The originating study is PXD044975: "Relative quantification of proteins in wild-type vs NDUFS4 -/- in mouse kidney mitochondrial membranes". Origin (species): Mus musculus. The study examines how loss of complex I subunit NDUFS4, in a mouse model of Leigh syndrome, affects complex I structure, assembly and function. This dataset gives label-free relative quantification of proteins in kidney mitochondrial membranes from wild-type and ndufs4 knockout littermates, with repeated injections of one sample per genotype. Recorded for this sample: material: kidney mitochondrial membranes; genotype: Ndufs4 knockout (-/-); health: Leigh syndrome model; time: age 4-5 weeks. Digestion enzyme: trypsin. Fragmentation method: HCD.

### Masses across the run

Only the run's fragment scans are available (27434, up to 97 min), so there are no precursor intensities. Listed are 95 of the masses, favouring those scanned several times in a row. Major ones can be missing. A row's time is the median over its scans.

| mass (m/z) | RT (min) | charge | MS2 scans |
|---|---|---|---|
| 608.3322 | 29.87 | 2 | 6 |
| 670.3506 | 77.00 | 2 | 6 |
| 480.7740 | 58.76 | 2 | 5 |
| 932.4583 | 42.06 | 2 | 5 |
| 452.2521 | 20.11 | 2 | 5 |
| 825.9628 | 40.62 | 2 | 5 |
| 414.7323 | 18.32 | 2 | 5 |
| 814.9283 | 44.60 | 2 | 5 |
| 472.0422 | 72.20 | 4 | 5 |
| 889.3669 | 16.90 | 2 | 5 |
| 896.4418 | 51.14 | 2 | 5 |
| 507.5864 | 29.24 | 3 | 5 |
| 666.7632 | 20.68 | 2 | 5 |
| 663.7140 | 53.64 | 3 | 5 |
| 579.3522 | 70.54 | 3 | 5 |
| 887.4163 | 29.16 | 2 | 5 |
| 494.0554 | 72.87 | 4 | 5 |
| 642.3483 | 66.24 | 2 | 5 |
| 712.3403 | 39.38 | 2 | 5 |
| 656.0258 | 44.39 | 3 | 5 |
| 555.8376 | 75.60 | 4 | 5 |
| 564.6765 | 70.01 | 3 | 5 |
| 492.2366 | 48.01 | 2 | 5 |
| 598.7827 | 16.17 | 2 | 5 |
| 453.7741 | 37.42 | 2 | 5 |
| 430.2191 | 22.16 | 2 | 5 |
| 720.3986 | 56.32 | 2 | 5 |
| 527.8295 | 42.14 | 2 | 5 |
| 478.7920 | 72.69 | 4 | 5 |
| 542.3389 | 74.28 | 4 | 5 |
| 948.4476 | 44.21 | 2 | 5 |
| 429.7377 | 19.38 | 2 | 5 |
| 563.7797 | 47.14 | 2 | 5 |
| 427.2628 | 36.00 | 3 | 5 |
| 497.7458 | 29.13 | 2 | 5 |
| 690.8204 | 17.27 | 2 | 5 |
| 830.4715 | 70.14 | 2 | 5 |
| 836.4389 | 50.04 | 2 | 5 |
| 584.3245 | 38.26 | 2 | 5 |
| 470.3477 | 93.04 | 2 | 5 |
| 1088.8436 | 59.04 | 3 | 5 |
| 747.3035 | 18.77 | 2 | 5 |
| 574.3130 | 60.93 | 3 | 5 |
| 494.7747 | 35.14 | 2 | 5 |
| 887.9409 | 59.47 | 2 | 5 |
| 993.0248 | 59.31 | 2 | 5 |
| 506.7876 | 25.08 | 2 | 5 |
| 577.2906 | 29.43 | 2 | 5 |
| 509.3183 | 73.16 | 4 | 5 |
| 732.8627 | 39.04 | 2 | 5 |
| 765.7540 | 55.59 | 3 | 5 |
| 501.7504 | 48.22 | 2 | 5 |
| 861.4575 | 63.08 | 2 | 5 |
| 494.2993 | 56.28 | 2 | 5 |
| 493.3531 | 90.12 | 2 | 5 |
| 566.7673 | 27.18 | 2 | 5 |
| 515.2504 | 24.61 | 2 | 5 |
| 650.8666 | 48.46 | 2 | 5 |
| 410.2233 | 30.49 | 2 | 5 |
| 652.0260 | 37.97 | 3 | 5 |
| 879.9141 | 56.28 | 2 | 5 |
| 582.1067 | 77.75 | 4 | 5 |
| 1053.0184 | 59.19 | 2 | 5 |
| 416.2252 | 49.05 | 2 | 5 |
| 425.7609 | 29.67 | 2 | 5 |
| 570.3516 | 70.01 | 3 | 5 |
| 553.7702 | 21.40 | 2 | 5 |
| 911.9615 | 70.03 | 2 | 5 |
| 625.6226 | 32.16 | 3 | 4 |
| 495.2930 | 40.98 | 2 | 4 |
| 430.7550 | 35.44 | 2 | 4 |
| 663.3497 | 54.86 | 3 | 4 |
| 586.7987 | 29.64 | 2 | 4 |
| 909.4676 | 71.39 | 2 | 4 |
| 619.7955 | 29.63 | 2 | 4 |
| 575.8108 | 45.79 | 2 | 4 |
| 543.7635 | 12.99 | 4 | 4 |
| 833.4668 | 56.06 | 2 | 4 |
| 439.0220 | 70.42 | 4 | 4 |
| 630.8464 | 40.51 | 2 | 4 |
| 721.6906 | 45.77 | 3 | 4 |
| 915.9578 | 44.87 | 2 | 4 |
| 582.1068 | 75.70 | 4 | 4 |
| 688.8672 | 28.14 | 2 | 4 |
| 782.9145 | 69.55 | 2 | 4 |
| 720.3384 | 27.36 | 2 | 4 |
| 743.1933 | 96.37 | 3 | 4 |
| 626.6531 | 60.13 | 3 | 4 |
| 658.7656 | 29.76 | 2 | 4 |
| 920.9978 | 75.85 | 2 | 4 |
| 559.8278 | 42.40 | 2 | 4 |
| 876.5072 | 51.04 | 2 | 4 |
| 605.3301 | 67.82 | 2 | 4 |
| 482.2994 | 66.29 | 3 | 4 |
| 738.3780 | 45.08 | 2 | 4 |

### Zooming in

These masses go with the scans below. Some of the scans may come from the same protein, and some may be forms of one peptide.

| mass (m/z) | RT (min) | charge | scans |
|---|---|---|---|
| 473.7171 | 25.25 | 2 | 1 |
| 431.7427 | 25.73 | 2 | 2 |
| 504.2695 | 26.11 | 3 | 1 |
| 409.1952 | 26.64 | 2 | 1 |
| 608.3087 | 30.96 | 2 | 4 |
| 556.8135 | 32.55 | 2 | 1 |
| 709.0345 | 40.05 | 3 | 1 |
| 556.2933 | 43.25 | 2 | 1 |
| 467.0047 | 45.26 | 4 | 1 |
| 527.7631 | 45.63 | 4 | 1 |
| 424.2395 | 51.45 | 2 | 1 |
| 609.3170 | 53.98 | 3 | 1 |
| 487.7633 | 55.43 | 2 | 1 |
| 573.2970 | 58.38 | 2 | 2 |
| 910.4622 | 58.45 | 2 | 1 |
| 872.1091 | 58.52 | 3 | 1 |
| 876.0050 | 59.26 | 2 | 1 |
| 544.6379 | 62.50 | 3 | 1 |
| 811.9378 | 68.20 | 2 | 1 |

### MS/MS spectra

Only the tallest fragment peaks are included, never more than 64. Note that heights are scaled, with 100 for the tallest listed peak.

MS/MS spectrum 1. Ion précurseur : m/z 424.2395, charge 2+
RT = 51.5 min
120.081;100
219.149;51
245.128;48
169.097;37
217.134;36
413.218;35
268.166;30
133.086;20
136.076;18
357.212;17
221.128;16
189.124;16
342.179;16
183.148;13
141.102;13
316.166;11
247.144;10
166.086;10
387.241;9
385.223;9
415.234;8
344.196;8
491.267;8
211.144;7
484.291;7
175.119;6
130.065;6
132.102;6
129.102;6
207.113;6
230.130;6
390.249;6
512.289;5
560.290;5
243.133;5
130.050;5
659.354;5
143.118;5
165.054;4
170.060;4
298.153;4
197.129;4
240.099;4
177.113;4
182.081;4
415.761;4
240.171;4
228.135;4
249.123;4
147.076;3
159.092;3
Peak annotations: nothing assigned
Proposed sequence: none found

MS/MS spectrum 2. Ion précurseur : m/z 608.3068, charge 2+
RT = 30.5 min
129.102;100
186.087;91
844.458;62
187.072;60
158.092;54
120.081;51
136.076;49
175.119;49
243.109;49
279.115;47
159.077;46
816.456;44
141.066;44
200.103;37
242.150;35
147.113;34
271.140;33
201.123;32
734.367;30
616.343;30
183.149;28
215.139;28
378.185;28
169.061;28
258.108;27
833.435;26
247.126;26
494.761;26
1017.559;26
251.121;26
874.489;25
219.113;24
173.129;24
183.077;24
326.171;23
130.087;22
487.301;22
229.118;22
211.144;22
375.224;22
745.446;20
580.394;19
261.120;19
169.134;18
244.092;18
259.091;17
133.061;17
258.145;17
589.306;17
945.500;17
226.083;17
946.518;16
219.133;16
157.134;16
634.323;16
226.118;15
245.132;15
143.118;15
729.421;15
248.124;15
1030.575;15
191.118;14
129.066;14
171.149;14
Peak annotations:
| m/z | ion |
|---|---|
| 129.102 | y1-H2O+ |
| 130.087 | y1-NH3+ |
| 147.113 | y1+ |
| 159.077 | a2+ |
| 169.061 | b2-H2O+ |
| 187.072 | b2+ |
| 226.083 | b3-H2O+ |
| 244.092 | b3+ |
| 634.323 | y5+ |
| 844.458 | y7+ |
Proposed sequence: GEGQPIDIQMK (99%)

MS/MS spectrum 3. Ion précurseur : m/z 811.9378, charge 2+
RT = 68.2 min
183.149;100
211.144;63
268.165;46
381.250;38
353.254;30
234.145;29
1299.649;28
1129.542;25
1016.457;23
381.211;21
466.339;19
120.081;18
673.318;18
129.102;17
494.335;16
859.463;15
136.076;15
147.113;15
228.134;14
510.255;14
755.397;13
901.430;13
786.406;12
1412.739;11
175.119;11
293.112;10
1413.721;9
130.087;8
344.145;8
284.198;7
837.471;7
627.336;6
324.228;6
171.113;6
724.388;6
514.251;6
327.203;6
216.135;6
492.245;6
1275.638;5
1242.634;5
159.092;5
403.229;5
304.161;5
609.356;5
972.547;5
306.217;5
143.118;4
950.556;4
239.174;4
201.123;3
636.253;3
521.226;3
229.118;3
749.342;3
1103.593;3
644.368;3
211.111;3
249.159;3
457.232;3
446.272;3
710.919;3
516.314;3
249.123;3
Peak annotations:
| m/z | ion |
|---|---|
| 120.081 | imm(F) |
| 129.102 | y1-H2O+ |
| 130.087 | y1-NH3+ |
| 136.076 | imm(Y) |
| 143.118 | int(LG-CO) |
| 147.113 | y1+ |
| 171.113 | int(LG) |
| 183.149 | a2+ |
| 201.123 | int(LD-CO) |
| 211.144 | b2+ |
| 216.135 | y2-H2O+ |
| 229.118 | int(LD) |
| 234.145 | y2+ |
| 268.165 | int(PLG) |
| 284.198 | int(LGL) |
| 293.112 | int(YE) |
| 306.217 | b3-H2O+ |
| 324.228 | b3+ |
| 344.145 | int(LDD) |
| 353.254 | a4+ |
| 381.211 | y3+ |
| 381.250 | b4+ |
| 457.232 | int(LLDD) |
| 466.339 | a5+ |
| 492.245 | y4-H2O+ |
| 494.335 | b5+ |
| 510.255 | y4+ |
| 521.226 | int(DIYE) |
| 673.318 | y5+ |
| 755.397 | y13++ |
| 786.406 | y6+ |
| 837.471 | b8+ |
| 901.430 | y7+ |
| 950.556 | b9+ |
| 1016.457 | y8+ |
| 1129.542 | y9+ |
| 1242.634 | y10+ |
| 1299.649 | y11+ |
| 1412.739 | y12+ |
Proposed sequence: LPLGLLDDIYEFSK (99%)

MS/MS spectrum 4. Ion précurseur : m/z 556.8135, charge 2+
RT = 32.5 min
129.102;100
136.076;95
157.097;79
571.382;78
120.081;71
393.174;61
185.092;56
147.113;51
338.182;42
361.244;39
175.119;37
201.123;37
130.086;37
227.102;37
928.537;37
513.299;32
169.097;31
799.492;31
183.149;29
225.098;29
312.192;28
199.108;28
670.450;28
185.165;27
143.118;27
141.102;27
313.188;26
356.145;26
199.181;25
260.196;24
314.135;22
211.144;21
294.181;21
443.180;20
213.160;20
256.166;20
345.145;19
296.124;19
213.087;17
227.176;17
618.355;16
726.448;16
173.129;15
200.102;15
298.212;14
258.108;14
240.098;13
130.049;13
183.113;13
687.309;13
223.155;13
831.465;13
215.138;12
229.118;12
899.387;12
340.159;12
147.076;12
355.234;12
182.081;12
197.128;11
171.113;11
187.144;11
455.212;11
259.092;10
Peak annotations:
| m/z | ion |
|---|---|
| 129.102 | y1-H2O+ |
| 130.086 | y1-NH3+ |
| 147.113 | y1+ |
| 157.097 | a2+ |
| 185.092 | b2+ |
| 260.196 | y2+ |
| 294.181 | int(PIT-H2O) |
| 296.124 | b3-H2O+ |
| 312.192 | int(PIT) |
| 314.135 | b3+ |
| 356.145 | int(PEE) |
| 361.244 | y3+ |
| 443.180 | b4+ |
| 455.212 | int(PEEV) |
| 513.299 | y9++ |
| 571.382 | y5+ |
| 670.450 | y6+ |
| 799.492 | y7+ |
| 928.537 | y8+ |
Proposed sequence: SPEEVPITLK (99%)

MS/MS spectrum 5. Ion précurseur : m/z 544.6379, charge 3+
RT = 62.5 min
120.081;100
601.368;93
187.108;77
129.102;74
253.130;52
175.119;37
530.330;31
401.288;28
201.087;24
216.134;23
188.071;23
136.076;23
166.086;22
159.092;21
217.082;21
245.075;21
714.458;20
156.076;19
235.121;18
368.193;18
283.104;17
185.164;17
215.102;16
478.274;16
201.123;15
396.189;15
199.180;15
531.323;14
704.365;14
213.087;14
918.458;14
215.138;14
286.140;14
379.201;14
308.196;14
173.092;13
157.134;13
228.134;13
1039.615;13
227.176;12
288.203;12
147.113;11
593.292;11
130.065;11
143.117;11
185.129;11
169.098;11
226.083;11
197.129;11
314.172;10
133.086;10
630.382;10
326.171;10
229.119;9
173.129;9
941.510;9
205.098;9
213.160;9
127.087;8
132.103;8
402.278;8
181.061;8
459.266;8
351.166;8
Peak annotations:
| m/z | ion |
|---|---|
| 136.076 | imm(Y) |
| 175.119 | y1+ |
| 187.108 | a2+ |
| 215.102 | b2+ |
| 288.203 | y2+ |
| 314.172 | int(IAE) |
| 326.171 | int(PDL) |
| 379.201 | int(SKY) |
| 401.288 | y3+ |
| 530.330 | y4+ |
| 593.292 | b5+ |
| 601.368 | y5+ |
| 714.458 | y6+ |
| 918.458 | b8+ |
| 1039.615 | y9+ |
Proposed sequence: DVSKYPDLIAELLR (99%)

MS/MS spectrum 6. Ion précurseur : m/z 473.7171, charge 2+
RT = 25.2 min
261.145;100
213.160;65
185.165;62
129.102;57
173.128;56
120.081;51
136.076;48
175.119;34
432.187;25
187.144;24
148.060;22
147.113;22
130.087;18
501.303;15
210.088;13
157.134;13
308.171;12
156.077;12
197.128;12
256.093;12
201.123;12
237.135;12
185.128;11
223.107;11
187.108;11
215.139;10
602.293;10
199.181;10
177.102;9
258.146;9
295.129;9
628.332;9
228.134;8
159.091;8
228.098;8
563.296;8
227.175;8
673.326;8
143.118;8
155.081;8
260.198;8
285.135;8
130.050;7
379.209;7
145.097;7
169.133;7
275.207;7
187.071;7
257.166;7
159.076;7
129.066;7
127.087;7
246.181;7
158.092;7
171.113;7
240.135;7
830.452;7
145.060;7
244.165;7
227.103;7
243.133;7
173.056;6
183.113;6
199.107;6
Peak annotations:
| m/z | ion |
|---|---|
| 120.081 | imm(F) |
| 130.050 | y1-H2O+ |
| 145.060 | a2+ |
| 148.060 | y1+ |
| 173.056 | b2+ |
| 256.093 | b3-H2O+ |
| 295.129 | y2+ |
| 432.187 | y3+ |
| 602.293 | y5+ |
| 673.326 | y6+ |
Proposed sequence: DGTAAVHFE (90%)

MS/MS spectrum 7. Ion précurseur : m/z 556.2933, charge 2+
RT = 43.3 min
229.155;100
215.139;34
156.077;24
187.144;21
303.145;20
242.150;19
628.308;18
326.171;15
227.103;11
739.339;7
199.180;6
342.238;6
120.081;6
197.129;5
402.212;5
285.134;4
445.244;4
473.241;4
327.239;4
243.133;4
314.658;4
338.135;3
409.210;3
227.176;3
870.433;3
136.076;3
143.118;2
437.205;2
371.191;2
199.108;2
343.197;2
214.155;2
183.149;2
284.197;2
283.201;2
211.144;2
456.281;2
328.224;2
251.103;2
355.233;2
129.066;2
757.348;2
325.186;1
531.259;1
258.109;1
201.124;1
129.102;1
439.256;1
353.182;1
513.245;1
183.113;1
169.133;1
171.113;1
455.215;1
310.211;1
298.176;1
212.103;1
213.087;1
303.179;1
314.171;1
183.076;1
Peak annotations:
| m/z | ion |
|---|---|
| 120.081 | imm(F) |
| 129.066 | b2+ |
| 156.077 | y1+ |
| 214.155 | a3+ |
| 242.150 | b3+ |
| 284.197 | int(GLL) |
| 285.134 | y2-H2O+ |
| 303.145 | y2+ |
| 314.658 | y5++ |
| 326.171 | int(PEV) |
| 327.239 | a4+ |
| 355.233 | b4+ |
| 402.212 | y3+ |
| 455.215 | int(EPEV) |
| 473.241 | int(PEVF) |
| 513.245 | y4-H2O+ |
| 531.259 | y4+ |
| 628.308 | y5+ |
| 739.339 | y6-H2O+ |
| 757.348 | y6+ |
| 870.433 | y7+ |
Proposed sequence: AGLLEPEVFH (99%)

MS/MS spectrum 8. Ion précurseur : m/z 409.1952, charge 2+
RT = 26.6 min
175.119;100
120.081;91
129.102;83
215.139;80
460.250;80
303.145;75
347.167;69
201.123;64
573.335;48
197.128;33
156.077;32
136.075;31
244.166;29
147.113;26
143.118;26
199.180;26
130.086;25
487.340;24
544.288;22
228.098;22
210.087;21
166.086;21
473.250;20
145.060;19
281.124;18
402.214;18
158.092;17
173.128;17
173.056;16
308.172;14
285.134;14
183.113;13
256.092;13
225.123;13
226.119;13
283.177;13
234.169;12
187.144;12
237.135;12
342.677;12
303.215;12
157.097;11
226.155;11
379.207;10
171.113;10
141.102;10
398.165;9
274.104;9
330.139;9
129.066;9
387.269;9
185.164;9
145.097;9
Compared with scan 6, this peptide measures about 129.04 Da lighter. Shared peaks include that scan's b2+. Moved by the same mass: that scan's y2+ to 166.086 (y1+ here), y3+ to 303.145 (y2+ here), y5+ to 473.250 (y4+ here), y6+ to 544.288 (y5+ here).
Peak annotations:
| m/z | ion |
|---|---|
| 120.081 | imm(F) |
| 145.060 | a2+ |
| 166.086 | y1+ |
| 173.056 | b2+ |
| 256.092 | b3-H2O+ |
| 274.104 | b3+ |
| 285.134 | y2-H2O+ |
| 303.145 | y2+ |
| 308.172 | int(AVH) |
| 342.677 | y7-H2O++ |
| 379.207 | int(AAVH) |
| 398.165 | b5-H2O+ |
| 402.214 | y3+ |
| 473.250 | y4+ |
| 544.288 | y5+ |
Proposed sequence: DGTAAVHF (99%)

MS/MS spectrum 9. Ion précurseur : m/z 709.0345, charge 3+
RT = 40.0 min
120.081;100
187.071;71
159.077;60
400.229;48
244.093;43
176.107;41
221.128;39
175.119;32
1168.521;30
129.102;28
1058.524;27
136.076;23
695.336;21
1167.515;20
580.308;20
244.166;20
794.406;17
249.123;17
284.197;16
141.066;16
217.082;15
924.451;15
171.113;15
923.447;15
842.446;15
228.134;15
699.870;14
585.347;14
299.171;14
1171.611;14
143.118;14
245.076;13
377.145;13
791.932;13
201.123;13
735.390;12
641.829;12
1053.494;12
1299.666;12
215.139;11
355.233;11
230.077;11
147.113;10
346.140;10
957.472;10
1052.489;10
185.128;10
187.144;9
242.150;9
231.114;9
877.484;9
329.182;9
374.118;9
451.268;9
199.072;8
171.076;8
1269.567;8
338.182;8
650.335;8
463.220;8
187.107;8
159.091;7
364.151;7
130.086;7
Peak annotations:
| m/z | ion |
|---|---|
| 159.077 | a2+ |
| 175.119 | y1+ |
| 187.071 | b2+ |
| 244.093 | b3+ |
| 284.197 | int(GLL) |
| 299.171 | int(AVQ) |
| 355.233 | int(GLLA) |
| 400.229 | y3+ |
| 585.347 | y5+ |
| 641.829 | y11-NH3++ |
| 650.335 | y11++ |
| 699.870 | y12++ |
| 735.390 | y13++ |
| 791.932 | y14++ |
| 842.446 | y7+ |
| 957.472 | y8+ |
| 1058.524 | y9+ |
| 1171.611 | y10+ |
| 1299.666 | y11+ |
Proposed sequence: DAGEGLLAVQITDQEGKPQR (99%)

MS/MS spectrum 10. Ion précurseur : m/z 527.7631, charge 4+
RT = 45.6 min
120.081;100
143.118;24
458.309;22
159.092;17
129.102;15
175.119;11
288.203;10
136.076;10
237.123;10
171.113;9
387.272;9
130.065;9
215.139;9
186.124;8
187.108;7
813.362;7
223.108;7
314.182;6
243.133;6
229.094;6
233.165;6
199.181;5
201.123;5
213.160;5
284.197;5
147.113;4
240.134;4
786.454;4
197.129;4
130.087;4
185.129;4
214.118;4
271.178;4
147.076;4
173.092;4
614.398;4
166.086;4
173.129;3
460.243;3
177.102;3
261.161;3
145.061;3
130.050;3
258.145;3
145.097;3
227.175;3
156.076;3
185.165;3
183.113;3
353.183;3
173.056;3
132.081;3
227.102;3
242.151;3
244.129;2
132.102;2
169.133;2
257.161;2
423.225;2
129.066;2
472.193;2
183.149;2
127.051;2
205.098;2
Peak annotations:
| m/z | ion |
|---|---|
| 120.081 | imm(F) |
| 143.118 | int(AV-CO) |
| 145.061 | a2+ |
| 145.097 | int(TA-CO) |
| 159.092 | imm(W) |
| 171.113 | int(AV) |
| 173.056 | b2+ |
| 173.092 | int(TA) |
| 175.119 | y1+ |
| 185.165 | int(VL-CO) |
| 213.160 | int(VL) |
| 242.151 | int(AAV) |
| 244.129 | int(TAA) |
| 271.178 | y2-NH3+ |
| 284.197 | int(AVL) |
| 288.203 | y2+ |
| 387.272 | y3+ |
| 458.309 | y4+ |
| 614.398 | y6+ |
| 786.454 | y8+ |
Proposed sequence: DGTAAVHFEHAWGDGVAVLR (90%)

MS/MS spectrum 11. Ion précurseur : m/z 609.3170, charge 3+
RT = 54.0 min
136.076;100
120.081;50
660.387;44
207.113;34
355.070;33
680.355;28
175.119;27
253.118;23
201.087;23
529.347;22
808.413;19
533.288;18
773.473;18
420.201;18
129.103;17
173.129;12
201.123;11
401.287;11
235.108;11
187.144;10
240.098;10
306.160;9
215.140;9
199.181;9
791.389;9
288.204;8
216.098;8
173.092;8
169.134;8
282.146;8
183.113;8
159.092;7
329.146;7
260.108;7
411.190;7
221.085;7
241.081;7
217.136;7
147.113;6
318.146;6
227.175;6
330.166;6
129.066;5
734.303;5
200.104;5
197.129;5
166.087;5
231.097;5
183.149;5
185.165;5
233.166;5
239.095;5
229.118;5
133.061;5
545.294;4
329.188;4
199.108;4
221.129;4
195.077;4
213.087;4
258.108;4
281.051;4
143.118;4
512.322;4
Peak annotations:
| m/z | ion |
|---|---|
| 136.076 | imm(Y) |
| 175.119 | y1+ |
| 231.097 | a2+ |
| 241.081 | b2-H2O+ |
| 288.204 | y2+ |
| 401.287 | y3+ |
| 512.322 | y4-NH3+ |
| 529.347 | y4+ |
| 660.387 | y5+ |
| 734.303 | b6-H2O+ |
| 773.473 | y6+ |
Proposed sequence: EESYKDSTLIMQLLR (90%)

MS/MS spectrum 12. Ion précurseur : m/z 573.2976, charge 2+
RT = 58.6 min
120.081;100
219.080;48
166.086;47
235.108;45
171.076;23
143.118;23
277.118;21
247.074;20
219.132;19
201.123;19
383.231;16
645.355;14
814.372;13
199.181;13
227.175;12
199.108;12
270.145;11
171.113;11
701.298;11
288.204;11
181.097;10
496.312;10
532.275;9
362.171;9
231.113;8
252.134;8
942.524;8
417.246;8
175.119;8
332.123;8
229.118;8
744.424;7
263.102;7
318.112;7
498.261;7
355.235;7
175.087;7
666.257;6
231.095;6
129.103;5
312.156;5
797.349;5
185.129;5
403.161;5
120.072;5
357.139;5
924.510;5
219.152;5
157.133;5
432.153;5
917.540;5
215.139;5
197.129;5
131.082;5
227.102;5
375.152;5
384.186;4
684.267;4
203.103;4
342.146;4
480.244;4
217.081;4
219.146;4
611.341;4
Peak annotations:
| m/z | ion |
|---|---|
| 201.123 | y2-H2O+ |
| 219.080 | a2+ |
| 219.132 | y2+ |
| 247.074 | b2+ |
| 252.134 | int(PTA-H2O) |
| 270.145 | int(PTA) |
| 318.112 | b3+ |
| 384.186 | int(ANPT) |
| 432.153 | b4+ |
| 496.312 | int(PTALL) |
| 684.267 | b7-NH3+ |
| 701.298 | b7+ |
| 797.349 | b8-NH3+ |
| 814.372 | b8+ |
Proposed sequence: DMANPTALLLS (99%)

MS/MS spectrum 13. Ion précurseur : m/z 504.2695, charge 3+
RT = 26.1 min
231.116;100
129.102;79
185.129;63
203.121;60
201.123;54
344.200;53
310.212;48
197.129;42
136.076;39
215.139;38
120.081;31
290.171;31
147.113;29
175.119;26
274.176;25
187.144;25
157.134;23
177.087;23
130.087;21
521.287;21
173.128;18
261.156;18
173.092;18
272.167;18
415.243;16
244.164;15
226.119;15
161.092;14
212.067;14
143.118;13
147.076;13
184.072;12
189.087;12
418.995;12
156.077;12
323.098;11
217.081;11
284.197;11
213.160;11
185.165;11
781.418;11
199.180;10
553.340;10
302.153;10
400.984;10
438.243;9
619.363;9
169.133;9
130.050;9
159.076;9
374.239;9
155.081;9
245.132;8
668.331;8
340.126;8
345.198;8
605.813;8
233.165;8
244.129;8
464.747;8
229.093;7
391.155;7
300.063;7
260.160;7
Peak annotations:
| m/z | ion |
|---|---|
| 129.102 | y1-H2O+ |
| 130.087 | y1-NH3+ |
| 147.113 | y1+ |
| 212.067 | b2-NH3+ |
| 229.093 | b2+ |
| 244.129 | y2-NH3+ |
| 261.156 | y2+ |
| 340.126 | b3-NH3+ |
| 374.239 | y3+ |
| 464.747 | y8++ |
| 521.287 | y9++ |
Proposed sequence: NNQLLRPDADLNK (90%)

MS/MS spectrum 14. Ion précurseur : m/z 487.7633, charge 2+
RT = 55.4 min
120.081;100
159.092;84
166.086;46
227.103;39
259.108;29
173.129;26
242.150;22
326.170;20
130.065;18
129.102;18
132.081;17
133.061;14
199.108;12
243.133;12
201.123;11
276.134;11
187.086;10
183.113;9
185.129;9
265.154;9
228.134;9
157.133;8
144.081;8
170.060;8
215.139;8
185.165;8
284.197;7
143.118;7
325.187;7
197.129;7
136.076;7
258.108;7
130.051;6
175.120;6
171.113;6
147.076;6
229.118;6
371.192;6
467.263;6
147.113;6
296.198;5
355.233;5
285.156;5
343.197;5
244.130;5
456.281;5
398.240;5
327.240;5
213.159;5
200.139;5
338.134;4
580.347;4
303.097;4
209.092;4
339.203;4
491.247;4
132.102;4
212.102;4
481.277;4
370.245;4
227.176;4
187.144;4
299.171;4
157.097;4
Against scan 7, this peptide measures about 137.06 Da lighter. Shared peaks include scan 7's b3+ and b4+. Shifted by that mass: that scan's y2+ to 166.086 (y1+ here), y3+ to 265.154 (y2+ here), y5+ to 491.247 (y4+ here).
Peak annotations:
| m/z | ion |
|---|---|
| 120.081 | imm(F) |
| 166.086 | y1+ |
| 242.150 | b3+ |
| 265.154 | y2+ |
| 284.197 | int(GLL) |
| 326.170 | int(PEV) |
| 327.240 | a4+ |
| 355.233 | b4+ |
| 491.247 | y4+ |
Proposed sequence: AGLLEPEVF (75%)

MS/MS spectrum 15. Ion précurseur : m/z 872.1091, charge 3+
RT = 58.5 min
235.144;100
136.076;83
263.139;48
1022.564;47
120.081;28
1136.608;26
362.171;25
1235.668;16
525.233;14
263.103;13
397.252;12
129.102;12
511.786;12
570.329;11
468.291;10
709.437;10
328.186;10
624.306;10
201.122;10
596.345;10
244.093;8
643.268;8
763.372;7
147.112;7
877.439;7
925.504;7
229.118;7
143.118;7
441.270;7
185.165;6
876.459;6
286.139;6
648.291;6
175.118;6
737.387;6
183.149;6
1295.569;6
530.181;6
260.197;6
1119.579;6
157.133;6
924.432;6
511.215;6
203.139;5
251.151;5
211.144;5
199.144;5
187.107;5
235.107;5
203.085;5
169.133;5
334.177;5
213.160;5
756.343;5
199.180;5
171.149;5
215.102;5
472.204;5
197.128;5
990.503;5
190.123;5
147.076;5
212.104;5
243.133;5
Peak annotations:
| m/z | ion |
|---|---|
| 120.081 | imm(F) |
| 129.102 | y1-H2O+ |
| 136.076 | imm(Y) |
| 147.112 | y1+ |
| 185.165 | int(VL-CO) |
| 187.107 | int(DV-CO) |
| 201.122 | int(LD-CO) |
| 212.104 | int(NP) |
| 213.160 | int(VL) |
| 215.102 | int(DV) |
| 229.118 | int(LD) |
| 235.107 | int(FD-CO) |
| 235.144 | a2+ |
| 243.133 | int(EI) |
| 244.093 | int(DQ) |
| 251.151 | int(HL) |
| 260.197 | y2+ |
| 263.103 | int(FD) |
| 263.139 | b2+ |
| 328.186 | int(DVL) |
| 362.171 | int(VFD) |
| 397.252 | y3+ |
| 468.291 | y4+ |
| 472.204 | int(LDQD) |
| 511.786 | y9++ |
| 525.233 | b4+ |
| 596.345 | y5+ |
| 624.306 | b5+ |
| 709.437 | y6+ |
| 737.387 | b6+ |
| 925.504 | y8+ |
| 1022.564 | y9+ |
| 1119.579 | y10-NH3+ |
| 1136.608 | y10+ |
| 1235.668 | y11+ |
Proposed sequence: YVFDVLDQDGNIVNPSEIQAHLK (99%)

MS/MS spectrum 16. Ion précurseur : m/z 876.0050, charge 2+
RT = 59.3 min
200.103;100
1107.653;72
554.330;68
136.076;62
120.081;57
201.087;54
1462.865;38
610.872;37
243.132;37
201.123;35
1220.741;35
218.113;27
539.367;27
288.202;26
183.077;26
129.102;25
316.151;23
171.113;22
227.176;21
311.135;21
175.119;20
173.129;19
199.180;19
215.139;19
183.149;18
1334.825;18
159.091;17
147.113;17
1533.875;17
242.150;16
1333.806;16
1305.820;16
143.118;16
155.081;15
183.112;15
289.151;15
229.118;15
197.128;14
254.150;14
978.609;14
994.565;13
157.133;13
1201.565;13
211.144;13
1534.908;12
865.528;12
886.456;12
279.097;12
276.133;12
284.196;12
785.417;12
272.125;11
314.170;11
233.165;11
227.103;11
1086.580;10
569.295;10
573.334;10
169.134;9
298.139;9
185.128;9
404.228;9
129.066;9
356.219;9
Peak annotations:
| m/z | ion |
|---|---|
| 143.118 | a2+ |
| 171.113 | b2+ |
| 200.103 | y2-H2O+ |
| 201.087 | y2-NH3+ |
| 218.113 | y2+ |
| 272.125 | y3-NH3+ |
| 284.196 | b3+ |
| 289.151 | y3+ |
| 314.170 | int(ALE) |
| 356.219 | int(LEL) |
| 539.367 | b5+ |
| 554.330 | b11++ |
| 569.295 | int(PGTALE) |
| 610.872 | b12++ |
| 865.528 | b9+ |
| 978.609 | b10+ |
| 1107.653 | b11+ |
| 1220.741 | b12+ |
| 1462.865 | b14+ |
Proposed sequence: IGLVRPGTALELLEAQA (99%)

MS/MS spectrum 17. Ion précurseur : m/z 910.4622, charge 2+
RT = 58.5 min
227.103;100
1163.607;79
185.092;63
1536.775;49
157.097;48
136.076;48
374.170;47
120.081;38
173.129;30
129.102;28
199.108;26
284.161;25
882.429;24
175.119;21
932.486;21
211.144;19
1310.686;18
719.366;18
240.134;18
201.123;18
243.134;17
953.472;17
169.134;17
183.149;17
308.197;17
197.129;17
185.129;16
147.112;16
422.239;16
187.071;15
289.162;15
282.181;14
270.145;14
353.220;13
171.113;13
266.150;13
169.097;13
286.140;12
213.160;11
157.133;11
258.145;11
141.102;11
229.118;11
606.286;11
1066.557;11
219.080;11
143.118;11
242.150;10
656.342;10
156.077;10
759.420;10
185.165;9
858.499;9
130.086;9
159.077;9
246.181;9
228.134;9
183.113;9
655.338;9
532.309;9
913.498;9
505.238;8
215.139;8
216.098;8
Peak annotations:
| m/z | ion |
|---|---|
| 120.081 | imm(F) |
| 136.076 | imm(Y) |
| 157.097 | a2+ |
| 157.133 | int(LA-CO) |
| 169.134 | int(PV-CO) |
| 175.119 | y1+ |
| 183.149 | int(PL-CO) |
| 185.092 | b2+ |
| 185.129 | int(LA) |
| 197.129 | int(PV) |
| 199.108 | int(PE-CO) |
| 211.144 | int(PL) |
| 215.139 | int(LT) |
| 227.103 | int(PE) |
| 266.150 | b3-H2O+ |
| 282.181 | int(PLA) |
| 284.161 | b3+ |
| 289.162 | y2+ |
| 374.170 | int(PEF) |
| 505.238 | y4+ |
| 606.286 | y5+ |
| 719.366 | y6+ |
| 882.429 | y7+ |
| 953.472 | y8+ |
| 1066.557 | y9+ |
| 1163.607 | y10+ |
| 1310.686 | y11+ |
| 1536.775 | y13+ |
Proposed sequence: SPVPEFPLAYLTSENR (99%)

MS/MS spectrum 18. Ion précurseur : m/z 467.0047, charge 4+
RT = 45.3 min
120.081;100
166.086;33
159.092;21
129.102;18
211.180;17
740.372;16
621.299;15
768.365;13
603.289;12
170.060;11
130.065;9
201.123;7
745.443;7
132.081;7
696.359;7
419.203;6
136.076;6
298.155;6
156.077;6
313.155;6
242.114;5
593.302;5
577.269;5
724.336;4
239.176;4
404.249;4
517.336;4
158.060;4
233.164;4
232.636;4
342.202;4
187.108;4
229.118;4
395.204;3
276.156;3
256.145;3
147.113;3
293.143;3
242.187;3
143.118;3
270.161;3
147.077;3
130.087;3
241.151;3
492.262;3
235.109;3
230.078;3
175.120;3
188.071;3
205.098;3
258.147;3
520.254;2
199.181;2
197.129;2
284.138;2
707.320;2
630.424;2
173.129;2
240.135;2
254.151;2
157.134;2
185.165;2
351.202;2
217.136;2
Peak annotations:
| m/z | ion |
|---|---|
| 129.102 | y1-H2O+ |
| 130.087 | y1-NH3+ |
| 147.113 | y1+ |
| 159.092 | imm(W) |
| 258.147 | y2-H2O+ |
| 276.156 | y2+ |
| 298.155 | b2-NH3+ |
| 395.204 | b3-NH3+ |
| 404.249 | y3+ |
| 492.262 | b4-NH3+ |
| 517.336 | y4+ |
| 630.424 | y5+ |
| 745.443 | y6+ |
Proposed sequence: WKPPPWNDVDILKEK (90%)

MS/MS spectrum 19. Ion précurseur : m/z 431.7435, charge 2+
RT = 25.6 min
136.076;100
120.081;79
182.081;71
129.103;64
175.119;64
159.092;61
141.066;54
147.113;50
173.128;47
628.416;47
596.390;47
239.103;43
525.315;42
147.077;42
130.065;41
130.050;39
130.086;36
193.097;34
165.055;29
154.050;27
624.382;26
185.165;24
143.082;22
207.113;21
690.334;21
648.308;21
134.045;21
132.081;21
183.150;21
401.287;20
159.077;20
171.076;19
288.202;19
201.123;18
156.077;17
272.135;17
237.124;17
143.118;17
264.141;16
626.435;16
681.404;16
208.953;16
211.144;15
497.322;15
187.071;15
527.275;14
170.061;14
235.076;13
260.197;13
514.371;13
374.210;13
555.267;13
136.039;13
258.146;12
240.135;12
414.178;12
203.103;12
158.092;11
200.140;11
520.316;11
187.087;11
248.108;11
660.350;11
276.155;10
Peak annotations:
| m/z | ion |
|---|---|
| 158.092 | y1-NH3+ |
| 171.076 | b2-CH4SO+ |
| 175.119 | y1+ |
| 235.076 | b2+ |
| 288.202 | y2+ |
| 401.287 | y3+ |
| 514.371 | y4+ |
| 628.416 | y5+ |
Proposed sequence: SM(+15.99)NLLLR (85%)

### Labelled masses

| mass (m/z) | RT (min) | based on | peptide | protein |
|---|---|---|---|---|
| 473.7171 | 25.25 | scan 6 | DGTAAVHFE | Cpt2 |
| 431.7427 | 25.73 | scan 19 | SM(+15.99)NLLLR | Idh3a |
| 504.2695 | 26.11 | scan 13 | NNQLLRPDADLNK | Dpep1 |
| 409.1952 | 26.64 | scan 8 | DGTAAVHF | Cpt2 |
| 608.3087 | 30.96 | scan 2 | GEGQPIDIQMK | Flnb |
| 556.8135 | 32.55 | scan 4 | SPEEVPITLK | Dpep1 |
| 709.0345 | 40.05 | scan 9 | DAGEGLLAVQITDQEGKPQR | Flnb |
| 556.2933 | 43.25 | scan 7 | AGLLEPEVFH | Cpt2 |
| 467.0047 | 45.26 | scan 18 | WKPPPWNDVDILKEK | Ndufs2 |
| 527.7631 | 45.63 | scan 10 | DGTAAVHFEHAWGDGVAVLR | Cpt2 |
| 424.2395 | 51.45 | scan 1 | unlabelled | - |
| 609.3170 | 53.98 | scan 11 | EESYKDSTLIMQLLR | Ywhaz (or a close relative) |
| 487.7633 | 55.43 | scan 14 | AGLLEPEVF (uncertain) | Cpt2, if the peptide is right |
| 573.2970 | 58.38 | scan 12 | DMANPTALLLS | Idh3a |
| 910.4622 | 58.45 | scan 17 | SPVPEFPLAYLTSENR | Cpt2 |
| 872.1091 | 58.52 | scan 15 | YVFDVLDQDGNIVNPSEIQAHLK | Cpt2 |
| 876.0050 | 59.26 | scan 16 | IGLVRPGTALELLEAQA | Dsp |
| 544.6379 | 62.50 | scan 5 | DVSKYPDLIAELLR | Dpep1 |
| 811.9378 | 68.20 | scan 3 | LPLGLLDDIYEFSK | Ndufs2 |

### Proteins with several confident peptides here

- Scans 2 and 9: 2 peptides of Filamin-B (Flnb, Q80X90). These scans cover residues 687-697 and 1546-1565 of its 2602 residues.
- Scans 3 and 18: 2 peptides of NADH dehydrogenase [ubiquinone] iron-sulfur protein 2, mitochondrial (Ndufs2, Q91WD5). These scans cover residues 61-75 and 236-249 of its 463 residues.
- Scans 4, 5 and 13: 3 peptides of Dipeptidase 1 (Dpep1, P31428). These scans cover residues 48-60, 317-330 and 362-371 of its 410 residues.
- Scans 6, 7, 8, 10, 15 and 17: 6 peptides of Carnitine O-palmitoyltransferase 2, mitochondrial (Cpt2, P52825). These scans cover residues 168-177, 252-274, 281-296 and 363-382 of its 658 residues. Scan 14 may belong here too.
- Scans 12 and 19: 2 peptides of Isocitrate dehydrogenase [NAD] subunit alpha, mitochondrial (Idh3a, Q9D6R2). These scans cover residues 109-115 and 300-310 of its 366 residues.